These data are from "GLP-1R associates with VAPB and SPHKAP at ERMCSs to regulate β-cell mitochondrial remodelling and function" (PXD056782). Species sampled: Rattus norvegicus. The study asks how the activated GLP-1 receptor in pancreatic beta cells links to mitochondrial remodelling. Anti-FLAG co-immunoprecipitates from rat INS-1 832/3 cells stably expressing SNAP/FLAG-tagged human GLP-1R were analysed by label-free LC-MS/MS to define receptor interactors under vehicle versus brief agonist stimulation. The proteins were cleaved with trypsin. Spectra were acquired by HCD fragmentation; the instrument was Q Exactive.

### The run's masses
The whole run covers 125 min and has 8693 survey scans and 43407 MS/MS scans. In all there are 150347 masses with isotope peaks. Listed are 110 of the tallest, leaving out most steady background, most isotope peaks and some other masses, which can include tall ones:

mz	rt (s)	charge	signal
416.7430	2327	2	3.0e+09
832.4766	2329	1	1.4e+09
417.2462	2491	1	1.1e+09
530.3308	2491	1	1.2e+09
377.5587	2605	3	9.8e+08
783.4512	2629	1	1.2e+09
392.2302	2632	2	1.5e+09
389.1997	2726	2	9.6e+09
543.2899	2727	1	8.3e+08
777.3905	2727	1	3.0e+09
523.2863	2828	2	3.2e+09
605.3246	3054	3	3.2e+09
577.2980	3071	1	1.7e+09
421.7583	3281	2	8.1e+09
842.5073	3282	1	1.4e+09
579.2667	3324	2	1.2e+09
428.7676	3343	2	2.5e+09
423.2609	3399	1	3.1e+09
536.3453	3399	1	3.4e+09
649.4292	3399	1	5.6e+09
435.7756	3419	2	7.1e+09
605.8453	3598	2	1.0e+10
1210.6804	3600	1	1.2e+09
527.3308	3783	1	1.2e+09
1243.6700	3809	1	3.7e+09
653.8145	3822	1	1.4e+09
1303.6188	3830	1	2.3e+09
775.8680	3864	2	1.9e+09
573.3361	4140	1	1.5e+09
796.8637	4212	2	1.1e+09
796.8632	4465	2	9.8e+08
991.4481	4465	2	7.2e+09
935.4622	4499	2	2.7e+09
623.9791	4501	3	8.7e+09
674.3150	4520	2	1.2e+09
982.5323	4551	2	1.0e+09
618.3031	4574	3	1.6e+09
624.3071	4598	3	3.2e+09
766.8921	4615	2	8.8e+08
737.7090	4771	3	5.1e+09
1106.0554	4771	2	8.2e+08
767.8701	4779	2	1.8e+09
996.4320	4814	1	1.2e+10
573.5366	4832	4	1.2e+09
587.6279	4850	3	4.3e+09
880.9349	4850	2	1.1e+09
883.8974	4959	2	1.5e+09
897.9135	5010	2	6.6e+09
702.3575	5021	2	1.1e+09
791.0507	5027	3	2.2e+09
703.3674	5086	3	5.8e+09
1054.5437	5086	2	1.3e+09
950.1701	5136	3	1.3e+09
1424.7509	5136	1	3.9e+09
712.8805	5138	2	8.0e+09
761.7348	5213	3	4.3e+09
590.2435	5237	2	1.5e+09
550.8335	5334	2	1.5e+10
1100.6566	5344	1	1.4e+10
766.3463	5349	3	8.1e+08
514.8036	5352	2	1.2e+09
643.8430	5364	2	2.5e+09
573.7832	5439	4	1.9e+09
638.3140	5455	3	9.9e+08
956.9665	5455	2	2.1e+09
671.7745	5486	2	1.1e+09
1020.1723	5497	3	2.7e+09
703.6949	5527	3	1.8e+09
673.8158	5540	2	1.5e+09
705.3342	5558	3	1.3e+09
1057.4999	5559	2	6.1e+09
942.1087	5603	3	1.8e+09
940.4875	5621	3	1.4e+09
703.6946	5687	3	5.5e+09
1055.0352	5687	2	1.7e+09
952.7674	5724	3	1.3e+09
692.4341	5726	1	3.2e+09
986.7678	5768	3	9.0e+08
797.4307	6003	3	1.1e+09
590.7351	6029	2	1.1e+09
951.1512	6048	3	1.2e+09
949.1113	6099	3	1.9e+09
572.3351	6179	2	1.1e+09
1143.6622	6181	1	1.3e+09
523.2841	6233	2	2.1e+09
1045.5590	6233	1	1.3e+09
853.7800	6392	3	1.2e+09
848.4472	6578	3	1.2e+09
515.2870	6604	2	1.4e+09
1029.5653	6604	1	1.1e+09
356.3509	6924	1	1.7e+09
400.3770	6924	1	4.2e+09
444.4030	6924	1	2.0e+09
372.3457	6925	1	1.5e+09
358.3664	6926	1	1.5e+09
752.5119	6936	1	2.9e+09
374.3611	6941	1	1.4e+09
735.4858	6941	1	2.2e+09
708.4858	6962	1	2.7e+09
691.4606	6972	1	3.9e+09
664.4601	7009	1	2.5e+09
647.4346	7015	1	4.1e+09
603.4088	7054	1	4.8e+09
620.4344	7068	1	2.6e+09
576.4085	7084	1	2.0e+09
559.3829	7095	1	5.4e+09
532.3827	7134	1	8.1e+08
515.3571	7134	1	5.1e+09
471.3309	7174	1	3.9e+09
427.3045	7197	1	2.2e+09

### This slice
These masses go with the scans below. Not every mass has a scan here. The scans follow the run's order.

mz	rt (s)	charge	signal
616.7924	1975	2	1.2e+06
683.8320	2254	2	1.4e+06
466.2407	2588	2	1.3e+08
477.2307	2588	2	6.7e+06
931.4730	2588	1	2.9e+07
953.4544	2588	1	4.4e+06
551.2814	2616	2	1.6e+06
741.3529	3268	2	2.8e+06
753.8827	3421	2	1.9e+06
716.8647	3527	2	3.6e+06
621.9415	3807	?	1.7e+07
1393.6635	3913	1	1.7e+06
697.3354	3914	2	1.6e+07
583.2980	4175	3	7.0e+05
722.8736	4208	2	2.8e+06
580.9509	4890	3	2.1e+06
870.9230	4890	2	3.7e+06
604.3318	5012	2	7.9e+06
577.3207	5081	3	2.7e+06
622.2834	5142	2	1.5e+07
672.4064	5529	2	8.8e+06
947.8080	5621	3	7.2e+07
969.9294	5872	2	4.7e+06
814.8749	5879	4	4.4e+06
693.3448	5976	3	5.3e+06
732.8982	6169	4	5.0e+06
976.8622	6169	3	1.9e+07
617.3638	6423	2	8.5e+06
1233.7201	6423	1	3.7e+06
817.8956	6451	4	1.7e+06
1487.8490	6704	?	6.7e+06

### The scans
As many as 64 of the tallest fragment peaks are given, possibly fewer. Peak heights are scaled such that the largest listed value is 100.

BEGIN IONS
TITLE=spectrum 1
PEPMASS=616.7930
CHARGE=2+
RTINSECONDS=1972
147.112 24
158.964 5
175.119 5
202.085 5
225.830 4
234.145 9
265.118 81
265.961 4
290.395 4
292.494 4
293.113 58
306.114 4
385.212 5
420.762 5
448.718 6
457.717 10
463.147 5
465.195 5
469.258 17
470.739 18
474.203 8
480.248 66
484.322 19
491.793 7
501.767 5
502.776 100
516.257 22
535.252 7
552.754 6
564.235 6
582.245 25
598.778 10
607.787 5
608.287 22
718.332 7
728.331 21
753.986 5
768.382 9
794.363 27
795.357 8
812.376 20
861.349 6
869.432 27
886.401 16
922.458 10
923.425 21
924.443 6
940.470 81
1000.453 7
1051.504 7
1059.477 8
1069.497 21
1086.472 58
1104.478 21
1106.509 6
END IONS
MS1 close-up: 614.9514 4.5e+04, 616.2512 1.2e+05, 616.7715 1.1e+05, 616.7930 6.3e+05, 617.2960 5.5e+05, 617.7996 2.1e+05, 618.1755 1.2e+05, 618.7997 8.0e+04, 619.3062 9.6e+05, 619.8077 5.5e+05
Peptide call: YEATVEENKK + a sodium ion in place of a proton (+21.982 Da) (site open)
Probability correct: 0.90
Alternative assignments: none close
Peak identities: y1 (147.112) | a2 (265.118) | b2 (293.113) | b4 (465.195) | y8²⁺ (470.739) | y9²⁺ (535.252) | parent-H2O²⁺ (607.787) | parent-NH3²⁺ (608.287) | y6 (768.382) | y7 (869.432) | y8-H2O (922.458) | y8 (940.470) | y9-H2O (1051.504) | y9 (1069.497) | b9 (1086.472)

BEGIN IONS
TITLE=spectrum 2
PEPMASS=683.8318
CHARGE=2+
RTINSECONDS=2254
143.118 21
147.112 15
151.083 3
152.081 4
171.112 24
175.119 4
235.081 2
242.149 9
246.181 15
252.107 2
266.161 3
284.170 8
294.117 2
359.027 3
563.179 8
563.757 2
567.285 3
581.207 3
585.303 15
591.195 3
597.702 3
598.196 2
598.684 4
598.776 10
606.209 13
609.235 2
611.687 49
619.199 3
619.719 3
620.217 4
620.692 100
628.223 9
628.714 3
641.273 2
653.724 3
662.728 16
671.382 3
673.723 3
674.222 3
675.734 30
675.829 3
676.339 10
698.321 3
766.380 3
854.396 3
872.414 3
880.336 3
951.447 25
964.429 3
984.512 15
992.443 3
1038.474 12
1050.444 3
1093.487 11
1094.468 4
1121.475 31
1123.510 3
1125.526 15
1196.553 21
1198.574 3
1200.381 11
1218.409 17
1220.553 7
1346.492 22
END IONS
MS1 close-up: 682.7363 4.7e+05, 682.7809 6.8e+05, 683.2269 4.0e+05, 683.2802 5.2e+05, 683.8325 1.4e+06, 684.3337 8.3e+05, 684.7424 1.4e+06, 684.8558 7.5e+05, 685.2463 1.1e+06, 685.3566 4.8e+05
Peptide call: AVASSPAANNSEVK plus a sodium ion in place of a proton (+21.982 Da), site not determined
Probability correct: 0.90
Alternative assignments: none close
Peak identities: a2 (143.118) | y1 (147.112) | b2 (171.112) | b3 (242.149) | y2 (246.181) | y12²⁺ (598.776) | y8 (854.396) | y9 (951.447) | y10 (1038.474) | a12 (1093.487) | b12 (1121.475) | y11 (1125.526) | y12 (1196.553) | b13 (1220.553)

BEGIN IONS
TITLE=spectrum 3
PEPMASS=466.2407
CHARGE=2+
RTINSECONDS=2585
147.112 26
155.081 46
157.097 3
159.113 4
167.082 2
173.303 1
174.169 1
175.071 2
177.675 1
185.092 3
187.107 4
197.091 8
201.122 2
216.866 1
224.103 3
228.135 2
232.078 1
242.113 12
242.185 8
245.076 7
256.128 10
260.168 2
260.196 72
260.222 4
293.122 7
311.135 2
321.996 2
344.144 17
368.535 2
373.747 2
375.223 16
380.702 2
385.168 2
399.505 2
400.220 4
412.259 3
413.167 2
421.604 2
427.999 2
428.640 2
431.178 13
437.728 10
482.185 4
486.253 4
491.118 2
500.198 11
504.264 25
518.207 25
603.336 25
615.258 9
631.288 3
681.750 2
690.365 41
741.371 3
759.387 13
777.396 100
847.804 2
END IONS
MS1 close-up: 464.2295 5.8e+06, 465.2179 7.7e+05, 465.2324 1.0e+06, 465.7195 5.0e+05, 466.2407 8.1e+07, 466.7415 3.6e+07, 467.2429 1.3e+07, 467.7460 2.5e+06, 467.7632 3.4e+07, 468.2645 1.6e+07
Peptide call: GPSSVEDIK
Probability correct: 0.99
Alternative assignments: none close
Peak identities: y1 (147.112) | b2 (155.081) | int(PS-CO) (157.097) | int(SV-CO) (159.113) | int(PS-H2O) (167.082) | int(SS) (175.071) | int(PS) (185.092) | int(SV) (187.107) | b3-H2O (224.103) | b3 (242.113) | y2-H2O (242.185) | int(ED) (245.076) | y2 (260.196) | b4-H2O (311.135) | int(VED) (344.144) | y3 (375.223) | int(SVED) (431.178) | y8²⁺ (437.728) | y4-H2O (486.253) | y4 (504.264) | y5 (603.336) | int(PSSVED) (615.258) | y6 (690.365) | y7-H2O (759.387) | y7 (777.396)

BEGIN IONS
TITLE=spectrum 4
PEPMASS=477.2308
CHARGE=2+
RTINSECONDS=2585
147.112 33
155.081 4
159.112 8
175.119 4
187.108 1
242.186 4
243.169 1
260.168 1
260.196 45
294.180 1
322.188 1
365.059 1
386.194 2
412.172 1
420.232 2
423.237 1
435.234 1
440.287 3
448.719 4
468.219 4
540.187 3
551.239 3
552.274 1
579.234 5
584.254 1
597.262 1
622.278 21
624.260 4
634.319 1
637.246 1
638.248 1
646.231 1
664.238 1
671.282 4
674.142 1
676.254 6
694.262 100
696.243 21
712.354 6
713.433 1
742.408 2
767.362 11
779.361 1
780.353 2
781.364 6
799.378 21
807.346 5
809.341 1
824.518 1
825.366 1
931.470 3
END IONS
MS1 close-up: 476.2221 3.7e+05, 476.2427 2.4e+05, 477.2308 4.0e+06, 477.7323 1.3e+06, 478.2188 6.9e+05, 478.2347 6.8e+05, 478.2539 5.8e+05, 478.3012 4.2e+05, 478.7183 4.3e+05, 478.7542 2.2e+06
Relative to scan 3, this peptide measures about 21.98 Da heavier. Recurring here: that scan's b2, y1 and y2. Shifted by that mass, divided by the ion's charge: that scan's y6 to 712.354, y7 to 799.378, y8²⁺ to 448.719.
Peptide call: GPSSVEDIK plus a sodium ion in place of a proton (+21.982 Da), site not determined
Probability correct: 0.90
Alternative assignments: none close
Peak identities: y1 (147.112) | b2 (155.081) | int(SV-CO) (159.112) | int(SV) (187.108) | y2-H2O (242.186) | y2-NH3 (243.169) | y2 (260.196) | y8²⁺ (448.719) | a6 (551.239) | b6 (579.234) | int(PSSVE(na)D) (637.246) | b7-H2O (676.254) | b7 (694.262) | y6 (712.354) | y7-H2O (781.364) | y7 (799.378) | b8 (807.346)

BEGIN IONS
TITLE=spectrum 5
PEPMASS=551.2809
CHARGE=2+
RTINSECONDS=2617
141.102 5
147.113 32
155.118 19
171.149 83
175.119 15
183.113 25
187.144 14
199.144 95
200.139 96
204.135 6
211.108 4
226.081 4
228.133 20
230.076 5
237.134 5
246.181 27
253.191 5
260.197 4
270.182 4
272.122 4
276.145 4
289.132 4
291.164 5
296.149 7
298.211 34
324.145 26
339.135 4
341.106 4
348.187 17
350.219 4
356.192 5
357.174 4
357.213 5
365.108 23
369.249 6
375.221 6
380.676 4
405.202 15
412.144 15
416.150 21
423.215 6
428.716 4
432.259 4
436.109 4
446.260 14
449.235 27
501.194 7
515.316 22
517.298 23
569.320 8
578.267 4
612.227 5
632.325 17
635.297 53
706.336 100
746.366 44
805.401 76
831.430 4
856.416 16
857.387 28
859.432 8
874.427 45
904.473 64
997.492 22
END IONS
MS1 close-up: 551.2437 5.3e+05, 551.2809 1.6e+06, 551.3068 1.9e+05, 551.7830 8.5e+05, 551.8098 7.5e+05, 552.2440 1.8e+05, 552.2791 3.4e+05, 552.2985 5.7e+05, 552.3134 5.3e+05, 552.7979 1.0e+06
Peptide call: NLQNDAAEVK
Probability correct: 0.99
Alternative assignments: none close
Peak identities: y1 (147.113) | a2 (200.139) | b2-NH3 (211.108) | b2 (228.133) | y2 (246.181) | int(AAE) (272.122) | b3 (356.192) | y3-H2O (357.213) | y3 (375.221) | y4 (446.260) | y5 (517.298) | y6 (632.325) | y7 (746.366) | y8-H2O (856.416) | y8 (874.427)

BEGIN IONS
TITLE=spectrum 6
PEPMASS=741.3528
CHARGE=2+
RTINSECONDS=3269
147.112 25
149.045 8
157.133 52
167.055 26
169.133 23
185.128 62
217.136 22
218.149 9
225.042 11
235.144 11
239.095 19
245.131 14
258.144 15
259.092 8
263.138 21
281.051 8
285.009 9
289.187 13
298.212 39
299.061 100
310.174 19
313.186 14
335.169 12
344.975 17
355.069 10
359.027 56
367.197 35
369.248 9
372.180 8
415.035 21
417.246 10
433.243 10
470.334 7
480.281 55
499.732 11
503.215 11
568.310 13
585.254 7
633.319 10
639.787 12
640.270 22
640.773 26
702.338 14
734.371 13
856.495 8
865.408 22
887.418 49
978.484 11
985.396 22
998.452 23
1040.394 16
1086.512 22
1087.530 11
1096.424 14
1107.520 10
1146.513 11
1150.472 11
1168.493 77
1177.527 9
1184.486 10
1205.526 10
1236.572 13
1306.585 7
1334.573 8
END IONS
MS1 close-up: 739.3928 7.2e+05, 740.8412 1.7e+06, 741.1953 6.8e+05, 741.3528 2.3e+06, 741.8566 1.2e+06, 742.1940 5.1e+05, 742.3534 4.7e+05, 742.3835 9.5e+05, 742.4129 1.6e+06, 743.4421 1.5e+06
Peptide call: ALLAQGQS(ph)SEQAAK
Probability correct: 0.95
Alternative assignments: none close
Peak identities: y1 (147.112) | a2 (157.133) | b2 (185.128) | y2 (218.149) | y3 (289.187) | b3 (298.212) | int(LAQ) (313.186) | b4 (369.248) | y4 (417.246) | b5-NH3 (480.281) | y6 (633.319) | y12-NH3²⁺ (640.773) | y7-H3PO4 (702.338) | y9-H3PO4 (887.418) | y9 (985.396) | y11-H3PO4 (1086.512) | y10-NH3 (1096.424) | y11 (1184.486)

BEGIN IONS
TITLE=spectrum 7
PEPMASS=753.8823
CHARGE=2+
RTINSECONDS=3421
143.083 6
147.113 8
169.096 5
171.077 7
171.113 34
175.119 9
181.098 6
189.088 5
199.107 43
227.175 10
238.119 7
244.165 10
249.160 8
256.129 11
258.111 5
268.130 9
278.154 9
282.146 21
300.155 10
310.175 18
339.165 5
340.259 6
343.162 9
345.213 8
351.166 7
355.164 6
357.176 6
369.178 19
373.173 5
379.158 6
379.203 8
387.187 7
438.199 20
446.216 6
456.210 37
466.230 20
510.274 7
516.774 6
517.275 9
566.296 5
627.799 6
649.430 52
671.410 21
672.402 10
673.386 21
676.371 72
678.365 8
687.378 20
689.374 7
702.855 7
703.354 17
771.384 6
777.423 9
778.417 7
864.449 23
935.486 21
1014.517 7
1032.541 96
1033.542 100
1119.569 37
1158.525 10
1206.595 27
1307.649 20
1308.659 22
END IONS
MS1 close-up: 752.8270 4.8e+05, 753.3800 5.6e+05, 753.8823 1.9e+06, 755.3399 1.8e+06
Peptide call: TPTSSPASTPLSTMK isolated at M+1
Probability correct: 0.99
Alternative assignments: none close
Peak identities: y1 (147.113) | int(PA) (169.096) | int(TS-H2O) (171.077) | a2 (171.113) | b2-H2O (181.098) | int(TS) (189.088) | b2 (199.107) | int(SPA-H2O) (238.119) | int(SPA) (256.129) | y2 (278.154) | b3-H2O (282.146) | b3 (300.155) | int(SSPA) (343.162) | int(PAST) (357.176) | b4-H2O (369.178) | int(PTSS) (373.173) | y3 (379.203) | b4 (387.187) | b5-H2O (456.210) | y4 (466.230) | y10²⁺ (516.774) | y10²⁺+i (517.275) | y6 (676.371) | y14²⁺ (702.855) | y14²⁺+i (703.354) | y7 (777.423) | y8 (864.449) | y9 (935.486) | y10 (1032.541) | y10+i (1033.542) | y11 (1119.569) | y12 (1206.595) | y13 (1307.649) | y13+i (1308.659)

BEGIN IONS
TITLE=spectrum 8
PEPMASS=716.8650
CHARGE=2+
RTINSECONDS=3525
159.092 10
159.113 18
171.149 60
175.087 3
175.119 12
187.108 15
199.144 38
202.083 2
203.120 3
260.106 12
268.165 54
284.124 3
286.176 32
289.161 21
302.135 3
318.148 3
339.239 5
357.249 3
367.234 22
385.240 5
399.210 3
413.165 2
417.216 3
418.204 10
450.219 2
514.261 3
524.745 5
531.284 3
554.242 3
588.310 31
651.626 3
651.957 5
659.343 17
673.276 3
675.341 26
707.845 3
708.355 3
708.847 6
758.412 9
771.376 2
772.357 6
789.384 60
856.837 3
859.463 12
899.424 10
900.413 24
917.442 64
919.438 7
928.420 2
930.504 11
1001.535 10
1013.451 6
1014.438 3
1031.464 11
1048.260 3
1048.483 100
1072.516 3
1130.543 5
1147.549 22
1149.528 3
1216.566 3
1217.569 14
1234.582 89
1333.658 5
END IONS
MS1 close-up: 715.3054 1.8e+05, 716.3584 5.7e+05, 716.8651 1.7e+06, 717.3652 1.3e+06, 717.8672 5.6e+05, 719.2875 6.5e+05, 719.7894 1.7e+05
Peptide call: VVSVMQNSGLENR
Probability correct: 0.99
Alternative assignments: none close
Peak identities: int(VS-CO) (159.113) | a2 (171.149) | y1 (175.119) | int(VS) (187.108) | b2 (199.144) | int(NS) (202.083) | int(MQ) (260.106) | b3-H2O (268.165) | b3 (286.176) | y2 (289.161) | int(SVM) (318.148) | a4 (357.249) | b4-H2O (367.234) | b4 (385.240) | int(VSVM) (417.216) | y3 (418.204) | y8-H2O²⁺ (450.219) | y4-NH3 (514.261) | y9²⁺ (524.745) | y4 (531.284) | y5 (588.310) | y6 (675.341) | parent-NH3²⁺ (708.355) | y7-H2O (771.376) | y7-NH3 (772.357) | y7 (789.384) | y8-H2O (899.424) | y8-NH3 (900.413) | y8 (917.442) | y9-NH3 (1031.464) | y9 (1048.483) | y10 (1147.549) | y11-H2O (1216.566) | y11 (1234.582) | y12 (1333.658)

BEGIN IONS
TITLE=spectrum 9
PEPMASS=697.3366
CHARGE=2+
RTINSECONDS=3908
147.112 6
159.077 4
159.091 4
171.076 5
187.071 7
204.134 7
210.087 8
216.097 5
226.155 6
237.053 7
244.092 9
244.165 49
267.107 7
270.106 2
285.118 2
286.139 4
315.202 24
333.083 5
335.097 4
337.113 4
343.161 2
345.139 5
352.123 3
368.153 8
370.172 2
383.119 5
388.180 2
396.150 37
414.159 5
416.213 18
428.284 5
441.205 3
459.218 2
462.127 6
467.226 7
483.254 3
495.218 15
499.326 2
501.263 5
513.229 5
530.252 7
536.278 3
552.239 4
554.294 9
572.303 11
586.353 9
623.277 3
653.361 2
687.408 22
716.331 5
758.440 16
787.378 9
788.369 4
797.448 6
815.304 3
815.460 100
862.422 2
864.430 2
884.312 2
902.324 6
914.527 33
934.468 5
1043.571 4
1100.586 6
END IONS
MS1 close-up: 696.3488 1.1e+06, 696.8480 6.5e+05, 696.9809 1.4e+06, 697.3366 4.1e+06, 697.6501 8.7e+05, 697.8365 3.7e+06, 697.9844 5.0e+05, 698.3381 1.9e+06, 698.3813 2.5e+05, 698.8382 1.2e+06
Peptide call: C(diox)TGGEVGATSALAPK
Probability correct: 0.90
Alternative assignments: none close
Peak identities: y1 (147.112) | int(TG) (159.077) | int(GE) (187.071) | int(TGG) (216.097) | y2-H2O (226.155) | b2 (237.053) | int(GGE) (244.092) | y2 (244.165) | int(GEV) (286.139) | y3 (315.202) | b4-H2O (333.083) | int(GGEV) (343.161) | int(TGGE) (345.139) | y4 (428.284) | b5-H2O (462.127) | y5 (499.326) | y6 (586.353) | y7 (687.408) | y8 (758.440) | y9-H2O (797.448) | y9 (815.460) | y10 (914.527) | y11 (1043.571) | y12 (1100.586)

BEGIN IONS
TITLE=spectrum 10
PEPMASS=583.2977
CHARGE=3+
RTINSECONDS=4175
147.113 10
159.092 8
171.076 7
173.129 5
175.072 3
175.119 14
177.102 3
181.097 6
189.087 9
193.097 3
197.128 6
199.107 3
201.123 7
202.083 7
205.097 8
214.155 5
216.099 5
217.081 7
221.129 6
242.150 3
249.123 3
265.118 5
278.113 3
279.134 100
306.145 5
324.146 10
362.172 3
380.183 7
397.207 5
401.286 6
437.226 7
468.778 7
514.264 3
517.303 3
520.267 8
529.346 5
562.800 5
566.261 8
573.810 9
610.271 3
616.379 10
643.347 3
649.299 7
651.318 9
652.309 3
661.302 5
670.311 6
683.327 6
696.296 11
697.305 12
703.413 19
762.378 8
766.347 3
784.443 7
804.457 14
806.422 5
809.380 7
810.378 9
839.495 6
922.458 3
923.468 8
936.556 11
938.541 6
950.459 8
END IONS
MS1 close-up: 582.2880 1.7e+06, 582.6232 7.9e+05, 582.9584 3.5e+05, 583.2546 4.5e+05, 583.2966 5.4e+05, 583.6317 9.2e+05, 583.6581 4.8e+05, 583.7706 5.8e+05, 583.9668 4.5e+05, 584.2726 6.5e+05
Peptide call: HWITYNETSSQLLR
Probability correct: 0.99
Alternative assignments: none close
Peak identities: immonium W (159.092) | y1 (175.119) | b2 (324.146) | y3 (401.286) | b3 (437.226) | b4-H2O (520.267) | y4 (529.346) | b10²⁺ (610.271) | y5 (616.379) | b5-H2O (683.327) | y6 (703.413) | y7 (804.457)

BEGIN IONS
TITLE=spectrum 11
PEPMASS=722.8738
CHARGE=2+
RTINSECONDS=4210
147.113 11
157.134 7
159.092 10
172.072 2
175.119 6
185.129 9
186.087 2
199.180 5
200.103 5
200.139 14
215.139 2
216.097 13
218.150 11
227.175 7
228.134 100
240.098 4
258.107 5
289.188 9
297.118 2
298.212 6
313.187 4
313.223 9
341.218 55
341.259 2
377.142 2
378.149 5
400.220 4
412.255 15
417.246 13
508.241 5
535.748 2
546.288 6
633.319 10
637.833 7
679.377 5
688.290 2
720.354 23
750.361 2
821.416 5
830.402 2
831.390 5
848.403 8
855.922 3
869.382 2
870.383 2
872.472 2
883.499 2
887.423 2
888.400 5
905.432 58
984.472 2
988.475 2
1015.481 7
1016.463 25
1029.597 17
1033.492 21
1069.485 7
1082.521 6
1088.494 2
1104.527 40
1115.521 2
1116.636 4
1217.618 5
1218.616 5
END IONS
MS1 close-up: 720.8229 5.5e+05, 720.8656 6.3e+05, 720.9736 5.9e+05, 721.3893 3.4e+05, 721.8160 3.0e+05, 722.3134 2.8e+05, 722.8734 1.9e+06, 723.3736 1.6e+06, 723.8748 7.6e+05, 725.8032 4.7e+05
Against scan 6, this peptide measures about 36.96 Da lighter. The peaks in common include that scan's y1, y2, y3, y4 and y6.
Peptide call: (carb)-ALLAQGQSSEQAAK
Probability correct: 0.90
Alternative assignments: none close
Peak identities: y1 (147.113) | int(LA-CO) (157.134) | int(LA) (185.129) | int(QG) (186.087) | int(LL-CO) (199.180) | int(AQ) (200.103) | a2 (200.139) | int(QS) (216.097) | y2 (218.150) | int(LL) (227.175) | b2 (228.134) | int(EQ-H2O) (240.098) | int(EQ) (258.107) | y3 (289.188) | int(LLA) (298.212) | int(LAQ) (313.187) | a3 (313.223) | b3 (341.218) | y4-NH3 (400.220) | b4 (412.255) | y4 (417.246) | y10-H2O²⁺ (508.241) | y5 (546.288) | y6 (633.319) | y7 (720.354) | y8-H2O (830.402) | y8-NH3 (831.390) | y8 (848.403) | y9-H2O (887.423) | y9-NH3 (888.400) | y9 (905.432) | y10-H2O (1015.481) | y10-NH3 (1016.463) | y10 (1033.492) | y11 (1104.527) | y12 (1217.618) | y12+i (1218.616)

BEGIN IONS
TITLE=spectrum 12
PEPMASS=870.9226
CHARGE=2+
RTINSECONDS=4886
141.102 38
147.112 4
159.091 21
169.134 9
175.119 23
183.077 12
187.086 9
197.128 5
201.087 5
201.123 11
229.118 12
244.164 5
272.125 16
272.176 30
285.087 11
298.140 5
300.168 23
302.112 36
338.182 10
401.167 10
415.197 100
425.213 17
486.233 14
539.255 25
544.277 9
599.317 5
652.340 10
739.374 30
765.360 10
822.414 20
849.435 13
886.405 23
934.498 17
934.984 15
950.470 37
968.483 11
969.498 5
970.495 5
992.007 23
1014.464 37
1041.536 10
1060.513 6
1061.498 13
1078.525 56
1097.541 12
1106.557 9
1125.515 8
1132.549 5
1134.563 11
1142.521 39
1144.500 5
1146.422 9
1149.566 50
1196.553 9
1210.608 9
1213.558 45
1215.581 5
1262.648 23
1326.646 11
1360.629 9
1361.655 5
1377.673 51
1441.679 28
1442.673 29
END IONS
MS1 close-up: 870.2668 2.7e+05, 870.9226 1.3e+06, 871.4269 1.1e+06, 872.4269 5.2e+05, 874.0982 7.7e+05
Peptide call: IWDLAQQM(ox)SLNSYR
Probability correct: 0.99
Alternative assignments: none close
Peak identities: immonium W (159.091) | y1 (175.119) | int(SL) (201.123) | int(DL) (229.118) | a2 (272.176) | b2 (300.168) | int(WD) (302.112) | y2 (338.182) | b3 (415.197) | y3 (425.213) | int(WDLA) (486.233) | y4 (539.255) | b5 (599.317) | y5 (652.340) | y6 (739.374) | y7 (886.405) | y8-CH4SO (950.470) | y8 (1014.464) | y9-CH4SO (1078.525) | y9 (1142.521) | y10-CH4SO (1149.566) | y10 (1213.558) | y11-CH4SO (1262.648) | y11 (1326.646) | y12-CH4SO (1377.673) | y12 (1441.679) | y12+i (1442.673)

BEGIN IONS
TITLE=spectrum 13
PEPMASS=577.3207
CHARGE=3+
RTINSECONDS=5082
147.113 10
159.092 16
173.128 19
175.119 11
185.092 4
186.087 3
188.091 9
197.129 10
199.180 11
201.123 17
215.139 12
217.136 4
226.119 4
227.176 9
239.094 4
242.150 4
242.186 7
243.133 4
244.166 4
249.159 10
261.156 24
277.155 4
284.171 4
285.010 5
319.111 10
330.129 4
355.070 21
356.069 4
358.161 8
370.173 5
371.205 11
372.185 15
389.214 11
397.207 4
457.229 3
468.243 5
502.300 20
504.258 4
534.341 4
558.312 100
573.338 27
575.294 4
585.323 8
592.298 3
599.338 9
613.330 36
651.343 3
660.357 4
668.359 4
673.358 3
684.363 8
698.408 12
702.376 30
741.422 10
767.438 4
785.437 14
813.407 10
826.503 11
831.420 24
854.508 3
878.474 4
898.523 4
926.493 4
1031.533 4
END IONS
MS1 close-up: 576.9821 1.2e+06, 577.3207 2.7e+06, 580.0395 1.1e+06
Peptide call: LKEDLVSLEEALQNK isolated at M+1
Probability correct: 0.99
Alternative assignments: none close
Peak identities: y1 (147.113) | b2 (242.186) | y2 (261.156) | int(EEA) (330.129) | int(EDL) (358.161) | y3-H2O (371.205) | y3-NH3 (372.185) | y3 (389.214) | int(EDLV) (457.229) | b4-H2O (468.243) | y4 (502.300) | y5 (573.338) | b5 (599.338) | y6-H2O (684.363) | b6 (698.408) | y6 (702.376) | b7 (785.437) | y7-H2O (813.407) | y7 (831.420) | b8 (898.523) | y8-H2O (926.493) | y9 (1031.533)

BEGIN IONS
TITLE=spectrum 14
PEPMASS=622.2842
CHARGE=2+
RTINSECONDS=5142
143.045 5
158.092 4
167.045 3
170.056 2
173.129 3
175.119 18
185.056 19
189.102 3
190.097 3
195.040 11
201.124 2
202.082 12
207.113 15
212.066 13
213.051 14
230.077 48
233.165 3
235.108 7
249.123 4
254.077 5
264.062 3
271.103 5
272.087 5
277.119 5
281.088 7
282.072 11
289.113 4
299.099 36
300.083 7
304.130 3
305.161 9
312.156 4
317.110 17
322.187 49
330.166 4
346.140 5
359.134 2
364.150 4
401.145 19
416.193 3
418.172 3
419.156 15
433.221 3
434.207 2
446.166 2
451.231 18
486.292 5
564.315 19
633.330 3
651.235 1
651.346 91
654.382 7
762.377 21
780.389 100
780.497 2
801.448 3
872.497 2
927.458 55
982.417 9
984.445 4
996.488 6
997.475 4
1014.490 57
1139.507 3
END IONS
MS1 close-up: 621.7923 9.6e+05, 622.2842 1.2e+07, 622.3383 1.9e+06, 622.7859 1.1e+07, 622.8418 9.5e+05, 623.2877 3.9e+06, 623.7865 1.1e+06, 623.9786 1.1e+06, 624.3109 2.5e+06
Peptide call: DNSFESLEFR
Probability correct: 0.99
Alternative assignments: none close
Peak identities: y1-NH3 (158.092) | int(SL-CO) (173.129) | y1 (175.119) | int(SL) (201.124) | a2 (202.082) | int(SF-CO) (207.113) | b2-H2O (212.066) | b2-NH3 (213.051) | b2 (230.077) | int(SF) (235.108) | int(FE-CO) (249.123) | int(FE) (277.119) | a3 (289.113) | b3-H2O (299.099) | b3-NH3 (300.083) | y2-NH3 (305.161) | int(ESL-H2O) (312.156) | b3 (317.110) | y2 (322.187) | int(ESL) (330.166) | int(SFE-H2O) (346.140) | int(SFE) (364.150) | y3-H2O (433.221) | y3-NH3 (434.207) | b4-H2O (446.166) | y3 (451.231) | y4 (564.315) | y5-H2O (633.330) | y5 (651.346) | y6-H2O (762.377) | y6 (780.389) | y7 (927.458) | y8-H2O (996.488) | y8 (1014.490)

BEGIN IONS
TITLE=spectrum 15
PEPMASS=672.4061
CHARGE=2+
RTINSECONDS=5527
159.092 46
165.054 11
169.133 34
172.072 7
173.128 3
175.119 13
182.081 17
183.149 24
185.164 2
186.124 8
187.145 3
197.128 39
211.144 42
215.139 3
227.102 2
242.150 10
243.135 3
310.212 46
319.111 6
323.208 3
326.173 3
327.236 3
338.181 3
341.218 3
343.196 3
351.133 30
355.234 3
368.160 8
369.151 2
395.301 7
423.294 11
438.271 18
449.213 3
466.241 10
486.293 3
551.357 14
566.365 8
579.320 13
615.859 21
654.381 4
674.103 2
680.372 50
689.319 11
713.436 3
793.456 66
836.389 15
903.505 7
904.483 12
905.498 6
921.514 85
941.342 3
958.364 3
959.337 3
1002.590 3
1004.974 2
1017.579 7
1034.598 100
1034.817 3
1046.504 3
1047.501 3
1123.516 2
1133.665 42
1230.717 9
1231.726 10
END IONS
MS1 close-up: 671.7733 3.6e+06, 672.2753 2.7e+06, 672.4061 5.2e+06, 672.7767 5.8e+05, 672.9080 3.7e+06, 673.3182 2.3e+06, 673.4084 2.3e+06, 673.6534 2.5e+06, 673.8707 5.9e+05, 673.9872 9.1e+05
Peptide call: LPVLQLTIQYR
Probability correct: 0.99
Alternative assignments: none close
Peak identities: int(PV-CO) (169.133) | y1 (175.119) | a2 (183.149) | int(LT-CO) (187.145) | int(PV) (197.128) | b2 (211.144) | int(LT) (215.139) | int(LQ) (242.150) | b3 (310.212) | y2 (338.181) | int(VLQ) (341.218) | int(QLT) (343.196) | int(LQL) (355.234) | a4 (395.301) | b4 (423.294) | int(PVLQ) (438.271) | y3-NH3 (449.213) | y3 (466.241) | b5 (551.357) | y4 (579.320) | y10²⁺ (615.859) | y5 (680.372) | y6 (793.456) | y7-H2O (903.505) | y7-NH3 (904.483) | y7 (921.514) | y8-NH3 (1017.579) | y8 (1034.598) | y9 (1133.665) | y10 (1230.717) | y10+i (1231.726)

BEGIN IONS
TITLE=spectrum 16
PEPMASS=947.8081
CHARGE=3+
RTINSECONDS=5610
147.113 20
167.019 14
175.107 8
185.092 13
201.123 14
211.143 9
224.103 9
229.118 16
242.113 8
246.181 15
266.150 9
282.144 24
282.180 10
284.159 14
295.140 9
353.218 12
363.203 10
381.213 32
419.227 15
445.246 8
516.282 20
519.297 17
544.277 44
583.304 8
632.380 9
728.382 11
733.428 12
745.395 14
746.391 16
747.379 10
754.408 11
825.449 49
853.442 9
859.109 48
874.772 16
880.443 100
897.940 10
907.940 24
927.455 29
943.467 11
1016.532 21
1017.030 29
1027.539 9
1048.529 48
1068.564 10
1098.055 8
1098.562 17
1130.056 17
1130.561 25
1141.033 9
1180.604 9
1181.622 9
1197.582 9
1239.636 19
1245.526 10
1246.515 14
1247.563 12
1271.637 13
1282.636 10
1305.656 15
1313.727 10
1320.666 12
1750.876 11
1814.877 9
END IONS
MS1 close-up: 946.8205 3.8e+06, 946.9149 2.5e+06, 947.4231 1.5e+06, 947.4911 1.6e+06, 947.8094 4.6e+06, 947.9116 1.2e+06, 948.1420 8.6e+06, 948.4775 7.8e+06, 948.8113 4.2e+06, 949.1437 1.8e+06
Peptide call: TTTAPSVYPLVPGCSDTSGSSVTLGCLVK isolated at M+1
Probability correct: 0.60
Alternative assignments: something else, probability 0.40
Peak identities: y1 (147.113) | a2 (175.107) | b2-H2O (185.092) | y2 (246.181) | y4-NH3 (445.246) | y5 (519.297) | y6 (632.380) | y7 (733.428)

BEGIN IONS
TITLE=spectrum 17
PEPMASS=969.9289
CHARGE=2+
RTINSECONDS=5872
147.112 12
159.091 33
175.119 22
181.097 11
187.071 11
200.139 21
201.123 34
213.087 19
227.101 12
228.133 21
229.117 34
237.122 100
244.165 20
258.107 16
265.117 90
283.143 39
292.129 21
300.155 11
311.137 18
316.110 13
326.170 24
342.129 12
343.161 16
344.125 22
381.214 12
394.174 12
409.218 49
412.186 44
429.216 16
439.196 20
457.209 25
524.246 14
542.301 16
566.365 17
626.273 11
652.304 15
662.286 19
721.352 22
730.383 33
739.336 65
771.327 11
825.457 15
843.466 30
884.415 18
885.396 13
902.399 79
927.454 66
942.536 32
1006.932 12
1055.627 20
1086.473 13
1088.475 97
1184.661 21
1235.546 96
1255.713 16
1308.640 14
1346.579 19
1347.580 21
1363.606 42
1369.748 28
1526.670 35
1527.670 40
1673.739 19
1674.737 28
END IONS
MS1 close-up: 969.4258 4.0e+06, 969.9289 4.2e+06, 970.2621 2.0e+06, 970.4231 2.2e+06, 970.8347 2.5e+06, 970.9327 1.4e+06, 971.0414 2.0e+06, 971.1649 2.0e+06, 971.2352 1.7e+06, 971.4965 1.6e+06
Peptide call: TYFYQFWYSQDYAR isolated at M+1
Probability correct: 0.99
Alternative assignments: none close
Peak identities: immonium W (159.091) | y1 (175.119) | a2 (237.122) | b2 (265.117) | int(YF-CO) (283.143) | int(YQ) (292.129) | int(YF) (311.137) | b3-H2O (394.174) | y3 (409.218) | b3 (412.186) | int(FYQ) (439.196) | y4 (524.246) | y5 (652.304) | y6 (739.336) | y7 (902.399) | y8 (1088.475) | y9 (1235.546) | y10-NH3 (1346.579) | y10-NH3+i (1347.580) | y10 (1363.606) | y11 (1526.670) | y11+i (1527.670) | y12 (1673.739) | y12+i (1674.737)

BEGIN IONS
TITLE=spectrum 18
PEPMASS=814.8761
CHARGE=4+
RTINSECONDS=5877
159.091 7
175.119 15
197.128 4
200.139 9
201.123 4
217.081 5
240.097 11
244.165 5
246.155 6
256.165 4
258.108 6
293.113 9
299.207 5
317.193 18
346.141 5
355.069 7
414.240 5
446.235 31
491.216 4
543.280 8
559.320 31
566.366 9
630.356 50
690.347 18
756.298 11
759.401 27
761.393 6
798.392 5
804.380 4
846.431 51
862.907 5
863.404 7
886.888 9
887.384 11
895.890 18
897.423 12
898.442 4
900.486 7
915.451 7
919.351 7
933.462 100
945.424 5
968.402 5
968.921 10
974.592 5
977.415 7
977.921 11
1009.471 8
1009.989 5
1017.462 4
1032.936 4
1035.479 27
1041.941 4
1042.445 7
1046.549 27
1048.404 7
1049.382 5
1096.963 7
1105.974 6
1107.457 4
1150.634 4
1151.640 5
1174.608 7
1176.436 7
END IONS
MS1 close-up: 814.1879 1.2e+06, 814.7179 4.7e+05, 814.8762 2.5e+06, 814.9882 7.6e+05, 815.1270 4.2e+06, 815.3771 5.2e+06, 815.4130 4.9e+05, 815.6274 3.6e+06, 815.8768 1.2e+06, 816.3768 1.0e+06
Peptide call: AKVDEFPLC(diox)GHMVSDEYEQLSSEALEAAR
Probability correct: 0.80
Alternative assignments: AKVDEFPLCGHM(diox)VSDEYEQLSSEALEAAR, probability 0.05; something else, probability 0.15
Same sequence; the site is what is uncertain.
Peak identities, assuming the first: y1 (175.119) | b2 (200.139) | int(LS) (201.123) | int(SE) (217.081) | int(EQ-H2O) (240.097) | y2 (246.155) | int(EQ) (258.108) | int(EY) (293.113) | b3 (299.207) | y3 (317.193) | int(PLC(diox)) (346.141) | b4 (414.240) | y4 (446.235) | int(VDEF) (491.216) | b5 (543.280) | y5 (559.320) | y6 (630.356) | b6 (690.347) | y7 (759.401) | y8 (846.431) | b16-H2O²⁺ (886.888) | b16-NH3²⁺ (887.384) | b16²⁺ (895.890) | b8 (900.486) | y9-H2O (915.451) | y9 (933.462) | b17²⁺ (977.415) | b17²⁺+i (977.921) | b9-H2O (1017.462) | b18-H2O²⁺ (1032.936) | b9 (1035.479) | b18²⁺ (1041.941) | b18²⁺+i (1042.445) | y10 (1046.549) | b19-H2O²⁺ (1096.963) | b19²⁺ (1105.974) | y11 (1174.608)

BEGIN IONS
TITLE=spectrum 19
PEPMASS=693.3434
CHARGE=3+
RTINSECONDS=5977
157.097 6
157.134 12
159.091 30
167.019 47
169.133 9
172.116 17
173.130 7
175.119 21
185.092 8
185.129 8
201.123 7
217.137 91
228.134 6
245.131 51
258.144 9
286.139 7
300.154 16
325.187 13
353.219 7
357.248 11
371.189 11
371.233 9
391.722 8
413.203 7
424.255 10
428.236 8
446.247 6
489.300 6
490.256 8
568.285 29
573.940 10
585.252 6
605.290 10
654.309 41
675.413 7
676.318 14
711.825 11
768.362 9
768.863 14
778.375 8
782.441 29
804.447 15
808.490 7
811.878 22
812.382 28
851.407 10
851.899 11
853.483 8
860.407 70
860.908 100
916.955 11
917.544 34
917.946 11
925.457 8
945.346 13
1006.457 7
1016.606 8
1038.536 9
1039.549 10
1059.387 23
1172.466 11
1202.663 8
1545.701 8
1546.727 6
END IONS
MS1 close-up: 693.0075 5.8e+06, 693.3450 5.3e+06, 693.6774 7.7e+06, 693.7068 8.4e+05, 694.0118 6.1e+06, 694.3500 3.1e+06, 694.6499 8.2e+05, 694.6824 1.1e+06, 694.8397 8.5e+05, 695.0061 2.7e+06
Peptide call: MIIPSLDGDLFQWDRDR isolated at M+1
Probability correct: 0.99
Alternative assignments: none close
Peak identities: immonium W (159.091) | y1 (175.119) | a2 (217.137) | b2 (245.131) | int(LDG) (286.139) | int(PSLD) (413.203) | y3-H2O (428.236) | y3 (446.247) | y8²⁺ (568.285) | y14³⁺ (573.940) | int(PSLDGD) (585.252) | y10²⁺ (654.309) | y11²⁺ (711.825) | y12²⁺ (768.362) | y12²⁺+i (768.863) | y13²⁺ (811.878) | y13²⁺+i (812.382) | y14-H2O²⁺ (851.407) | y14-NH3²⁺ (851.899) | y14²⁺ (860.407) | y14²⁺+i (860.908) | y15²⁺ (916.955)

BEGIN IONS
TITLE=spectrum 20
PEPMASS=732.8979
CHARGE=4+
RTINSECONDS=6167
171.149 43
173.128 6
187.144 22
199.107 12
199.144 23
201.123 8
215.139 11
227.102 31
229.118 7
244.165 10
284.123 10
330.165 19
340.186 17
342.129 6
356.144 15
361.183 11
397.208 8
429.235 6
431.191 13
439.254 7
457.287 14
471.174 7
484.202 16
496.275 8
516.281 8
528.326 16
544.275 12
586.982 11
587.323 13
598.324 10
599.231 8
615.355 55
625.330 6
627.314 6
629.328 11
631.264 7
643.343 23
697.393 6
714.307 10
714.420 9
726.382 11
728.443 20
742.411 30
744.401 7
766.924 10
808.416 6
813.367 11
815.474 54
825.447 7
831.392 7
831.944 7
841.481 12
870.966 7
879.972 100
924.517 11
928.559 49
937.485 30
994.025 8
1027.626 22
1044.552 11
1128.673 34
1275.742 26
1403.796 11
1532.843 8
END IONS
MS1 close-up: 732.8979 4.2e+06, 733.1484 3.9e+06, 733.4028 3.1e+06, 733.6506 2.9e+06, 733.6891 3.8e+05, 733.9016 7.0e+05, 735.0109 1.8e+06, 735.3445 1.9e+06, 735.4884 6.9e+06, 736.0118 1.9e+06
Peptide call: VVFGPELVTLDPEEQFTVLSLSAGRPK
Probability correct: 0.99
Alternative assignments: none close
Peak identities: a2 (171.149) | int(VT-CO) (173.128) | int(TL-CO) (187.144) | int(PE-CO) (199.107) | b2 (199.144) | int(VT) (201.123) | int(TL) (215.139) | int(PE) (227.102) | int(LD) (229.118) | y2 (244.165) | int(GPE) (284.123) | int(TLD) (330.165) | int(PEL) (340.186) | int(DPE) (342.129) | int(PEE) (356.144) | int(GPEL) (397.208) | int(VTLD) (429.235) | int(FGPE) (431.191) | int(PELV) (439.254) | y4 (457.287) | int(DPEE) (471.174) | int(PEEQ) (484.202) | y5 (528.326) | y16³⁺ (586.982) | y6-NH3 (598.324) | y6 (615.355) | y17³⁺ (625.330) | b6 (629.328) | a7 (714.420) | y7 (728.443) | b7 (742.411) | y14²⁺ (766.924) | y8 (815.474) | b8 (841.481) | y16-H2O²⁺ (870.966) | y16²⁺ (879.972) | b9-H2O (924.517) | y9 (928.559) | y17²⁺ (937.485) | y18²⁺ (994.025) | y10 (1027.626) | y19²⁺ (1044.552) | y11 (1128.673) | y12 (1275.742) | y13 (1403.796) | y14 (1532.843)

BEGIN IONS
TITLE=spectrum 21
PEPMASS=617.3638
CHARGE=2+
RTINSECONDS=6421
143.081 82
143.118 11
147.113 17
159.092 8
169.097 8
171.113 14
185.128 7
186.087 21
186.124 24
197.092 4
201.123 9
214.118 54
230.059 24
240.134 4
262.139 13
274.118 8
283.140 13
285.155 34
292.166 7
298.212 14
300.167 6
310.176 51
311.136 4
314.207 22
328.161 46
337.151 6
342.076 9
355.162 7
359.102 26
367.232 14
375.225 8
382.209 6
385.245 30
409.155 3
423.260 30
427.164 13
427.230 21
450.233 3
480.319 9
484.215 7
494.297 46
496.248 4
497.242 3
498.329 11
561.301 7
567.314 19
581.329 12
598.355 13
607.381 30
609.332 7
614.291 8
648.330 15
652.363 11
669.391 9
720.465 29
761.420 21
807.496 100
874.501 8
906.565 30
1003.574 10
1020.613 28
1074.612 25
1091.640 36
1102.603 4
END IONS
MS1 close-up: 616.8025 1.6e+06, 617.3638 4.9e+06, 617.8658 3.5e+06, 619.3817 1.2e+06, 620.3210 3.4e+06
Peptide call: (carb)-VANVSLLALYK
Probability correct: 0.85
Alternative assignments: something else, probability 0.15
Peak identities: b1 (143.081) | y1 (147.113) | int(LA) (185.128) | int(AN) (186.087) | a2 (186.124) | int(SL) (201.123) | b2 (214.118) | int(ANV) (285.155) | y2-H2O (292.166) | int(LLA) (298.212) | a3 (300.167) | y2 (310.176) | b3-NH3 (311.136) | int(SLL) (314.207) | b3 (328.161) | int(SLLA) (385.245) | y3 (423.260) | b4 (427.230) | y4 (494.297) | b5-H2O (496.248) | y5 (607.381) | b6-H2O (609.332) | y6 (720.465) | y7 (807.496) | y8 (906.565) | y9-NH3 (1003.574) | y9 (1020.613) | y10-NH3 (1074.612) | y10 (1091.640)

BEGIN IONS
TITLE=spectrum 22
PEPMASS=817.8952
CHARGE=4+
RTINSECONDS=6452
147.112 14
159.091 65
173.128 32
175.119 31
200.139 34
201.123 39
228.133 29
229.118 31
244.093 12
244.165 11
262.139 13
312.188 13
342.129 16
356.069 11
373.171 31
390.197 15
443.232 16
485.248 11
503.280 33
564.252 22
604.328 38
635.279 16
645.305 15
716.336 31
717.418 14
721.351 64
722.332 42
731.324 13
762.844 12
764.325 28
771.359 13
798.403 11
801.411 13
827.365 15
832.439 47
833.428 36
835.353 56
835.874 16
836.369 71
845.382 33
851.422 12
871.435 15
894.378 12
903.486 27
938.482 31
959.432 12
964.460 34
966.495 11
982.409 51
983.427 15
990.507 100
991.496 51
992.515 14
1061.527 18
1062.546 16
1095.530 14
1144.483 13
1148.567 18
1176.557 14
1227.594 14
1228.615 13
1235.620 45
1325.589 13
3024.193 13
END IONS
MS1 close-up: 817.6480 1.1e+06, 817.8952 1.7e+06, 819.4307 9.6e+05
Peptide call: TPLMMAAENGQTNTVEMLVSSASADLTLQDK isolated at M+2
Probability correct: 0.60
Alternative assignments: TPLMMAAENGQTN(deam)TVEMLVSSASADLTLQDK isolated at M+1, probability 0.25; TPLMMAAEN(deam)GQTNTVEMLVSSASADLTLQDK isolated at M+1, probability 0.10; TPLMMAAENGQ(deam)TNTVEMLVSSASADLTLQDK isolated at M+1, probability 0.05
Deamidation and a 13C precursor both add about 1 Da.
Peak identities, assuming the first: y1 (147.112) | y2 (262.139) | b3 (312.188) | y3-NH3 (373.171) | y3 (390.197) | b4 (443.232) | y4 (503.280) | y5 (604.328) | b6 (645.305) | b7 (716.336) | y6 (717.418) | b8-H2O (827.365) | y7 (832.439) | b8 (845.382) | y8 (903.486) | b9 (959.432) | y9 (990.507) | y10 (1061.527) | y11 (1148.567) | y12 (1235.620)

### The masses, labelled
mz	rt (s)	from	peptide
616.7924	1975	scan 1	YEATVEENKK and a sodium ion in place of a proton (+21.982 Da), position not fixed by the fragments
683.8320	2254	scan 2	AVASSPAANNSEVK, carrying a sodium ion in place of a proton (+21.982 Da) at an undetermined site
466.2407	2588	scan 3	GPSSVEDIK
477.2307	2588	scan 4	GPSSVEDIK plus a sodium ion in place of a proton (+21.982 Da), site not determined
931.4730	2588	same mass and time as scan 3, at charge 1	GPSSVEDIK
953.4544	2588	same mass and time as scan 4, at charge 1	GPSSVEDIK, carrying a sodium ion in place of a proton (+21.982 Da) at an undetermined site
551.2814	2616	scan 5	NLQNDAAEVK
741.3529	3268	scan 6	ALLAQGQS(ph)SEQAAK
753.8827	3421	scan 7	TPTSSPASTPLSTMK isolated at M+1
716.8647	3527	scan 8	VVSVMQNSGLENR
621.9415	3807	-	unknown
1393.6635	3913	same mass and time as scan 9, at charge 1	C(diox)TGGEVGATSALAPK
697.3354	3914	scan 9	C(diox)TGGEVGATSALAPK
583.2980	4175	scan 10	HWITYNETSSQLLR
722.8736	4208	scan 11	(carb)-ALLAQGQSSEQAAK
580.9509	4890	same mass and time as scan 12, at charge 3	IWDLAQQM(ox)SLNSYR
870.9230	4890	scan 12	IWDLAQQM(ox)SLNSYR
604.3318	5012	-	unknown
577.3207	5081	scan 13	LKEDLVSLEEALQNK isolated at M+1
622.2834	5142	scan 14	DNSFESLEFR
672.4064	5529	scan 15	LPVLQLTIQYR
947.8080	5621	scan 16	TTTAPSVYPLVPGCSDTSGSSVTLGCLVK isolated at M+1 (uncertain)
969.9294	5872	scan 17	TYFYQFWYSQDYAR isolated at M+1
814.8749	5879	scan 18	AKVDEFPLC(diox)GHMVSDEYEQLSSEALEAAR (site uncertain)
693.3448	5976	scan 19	MIIPSLDGDLFQWDRDR isolated at M+1
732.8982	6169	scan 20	VVFGPELVTLDPEEQFTVLSLSAGRPK
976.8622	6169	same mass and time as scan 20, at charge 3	VVFGPELVTLDPEEQFTVLSLSAGRPK
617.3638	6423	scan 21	(carb)-VANVSLLALYK
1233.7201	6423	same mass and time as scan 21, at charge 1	(carb)-VANVSLLALYK
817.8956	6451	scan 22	TPLMMAAENGQTNTVEMLVSSASADLTLQDK isolated at M+2 (uncertain)
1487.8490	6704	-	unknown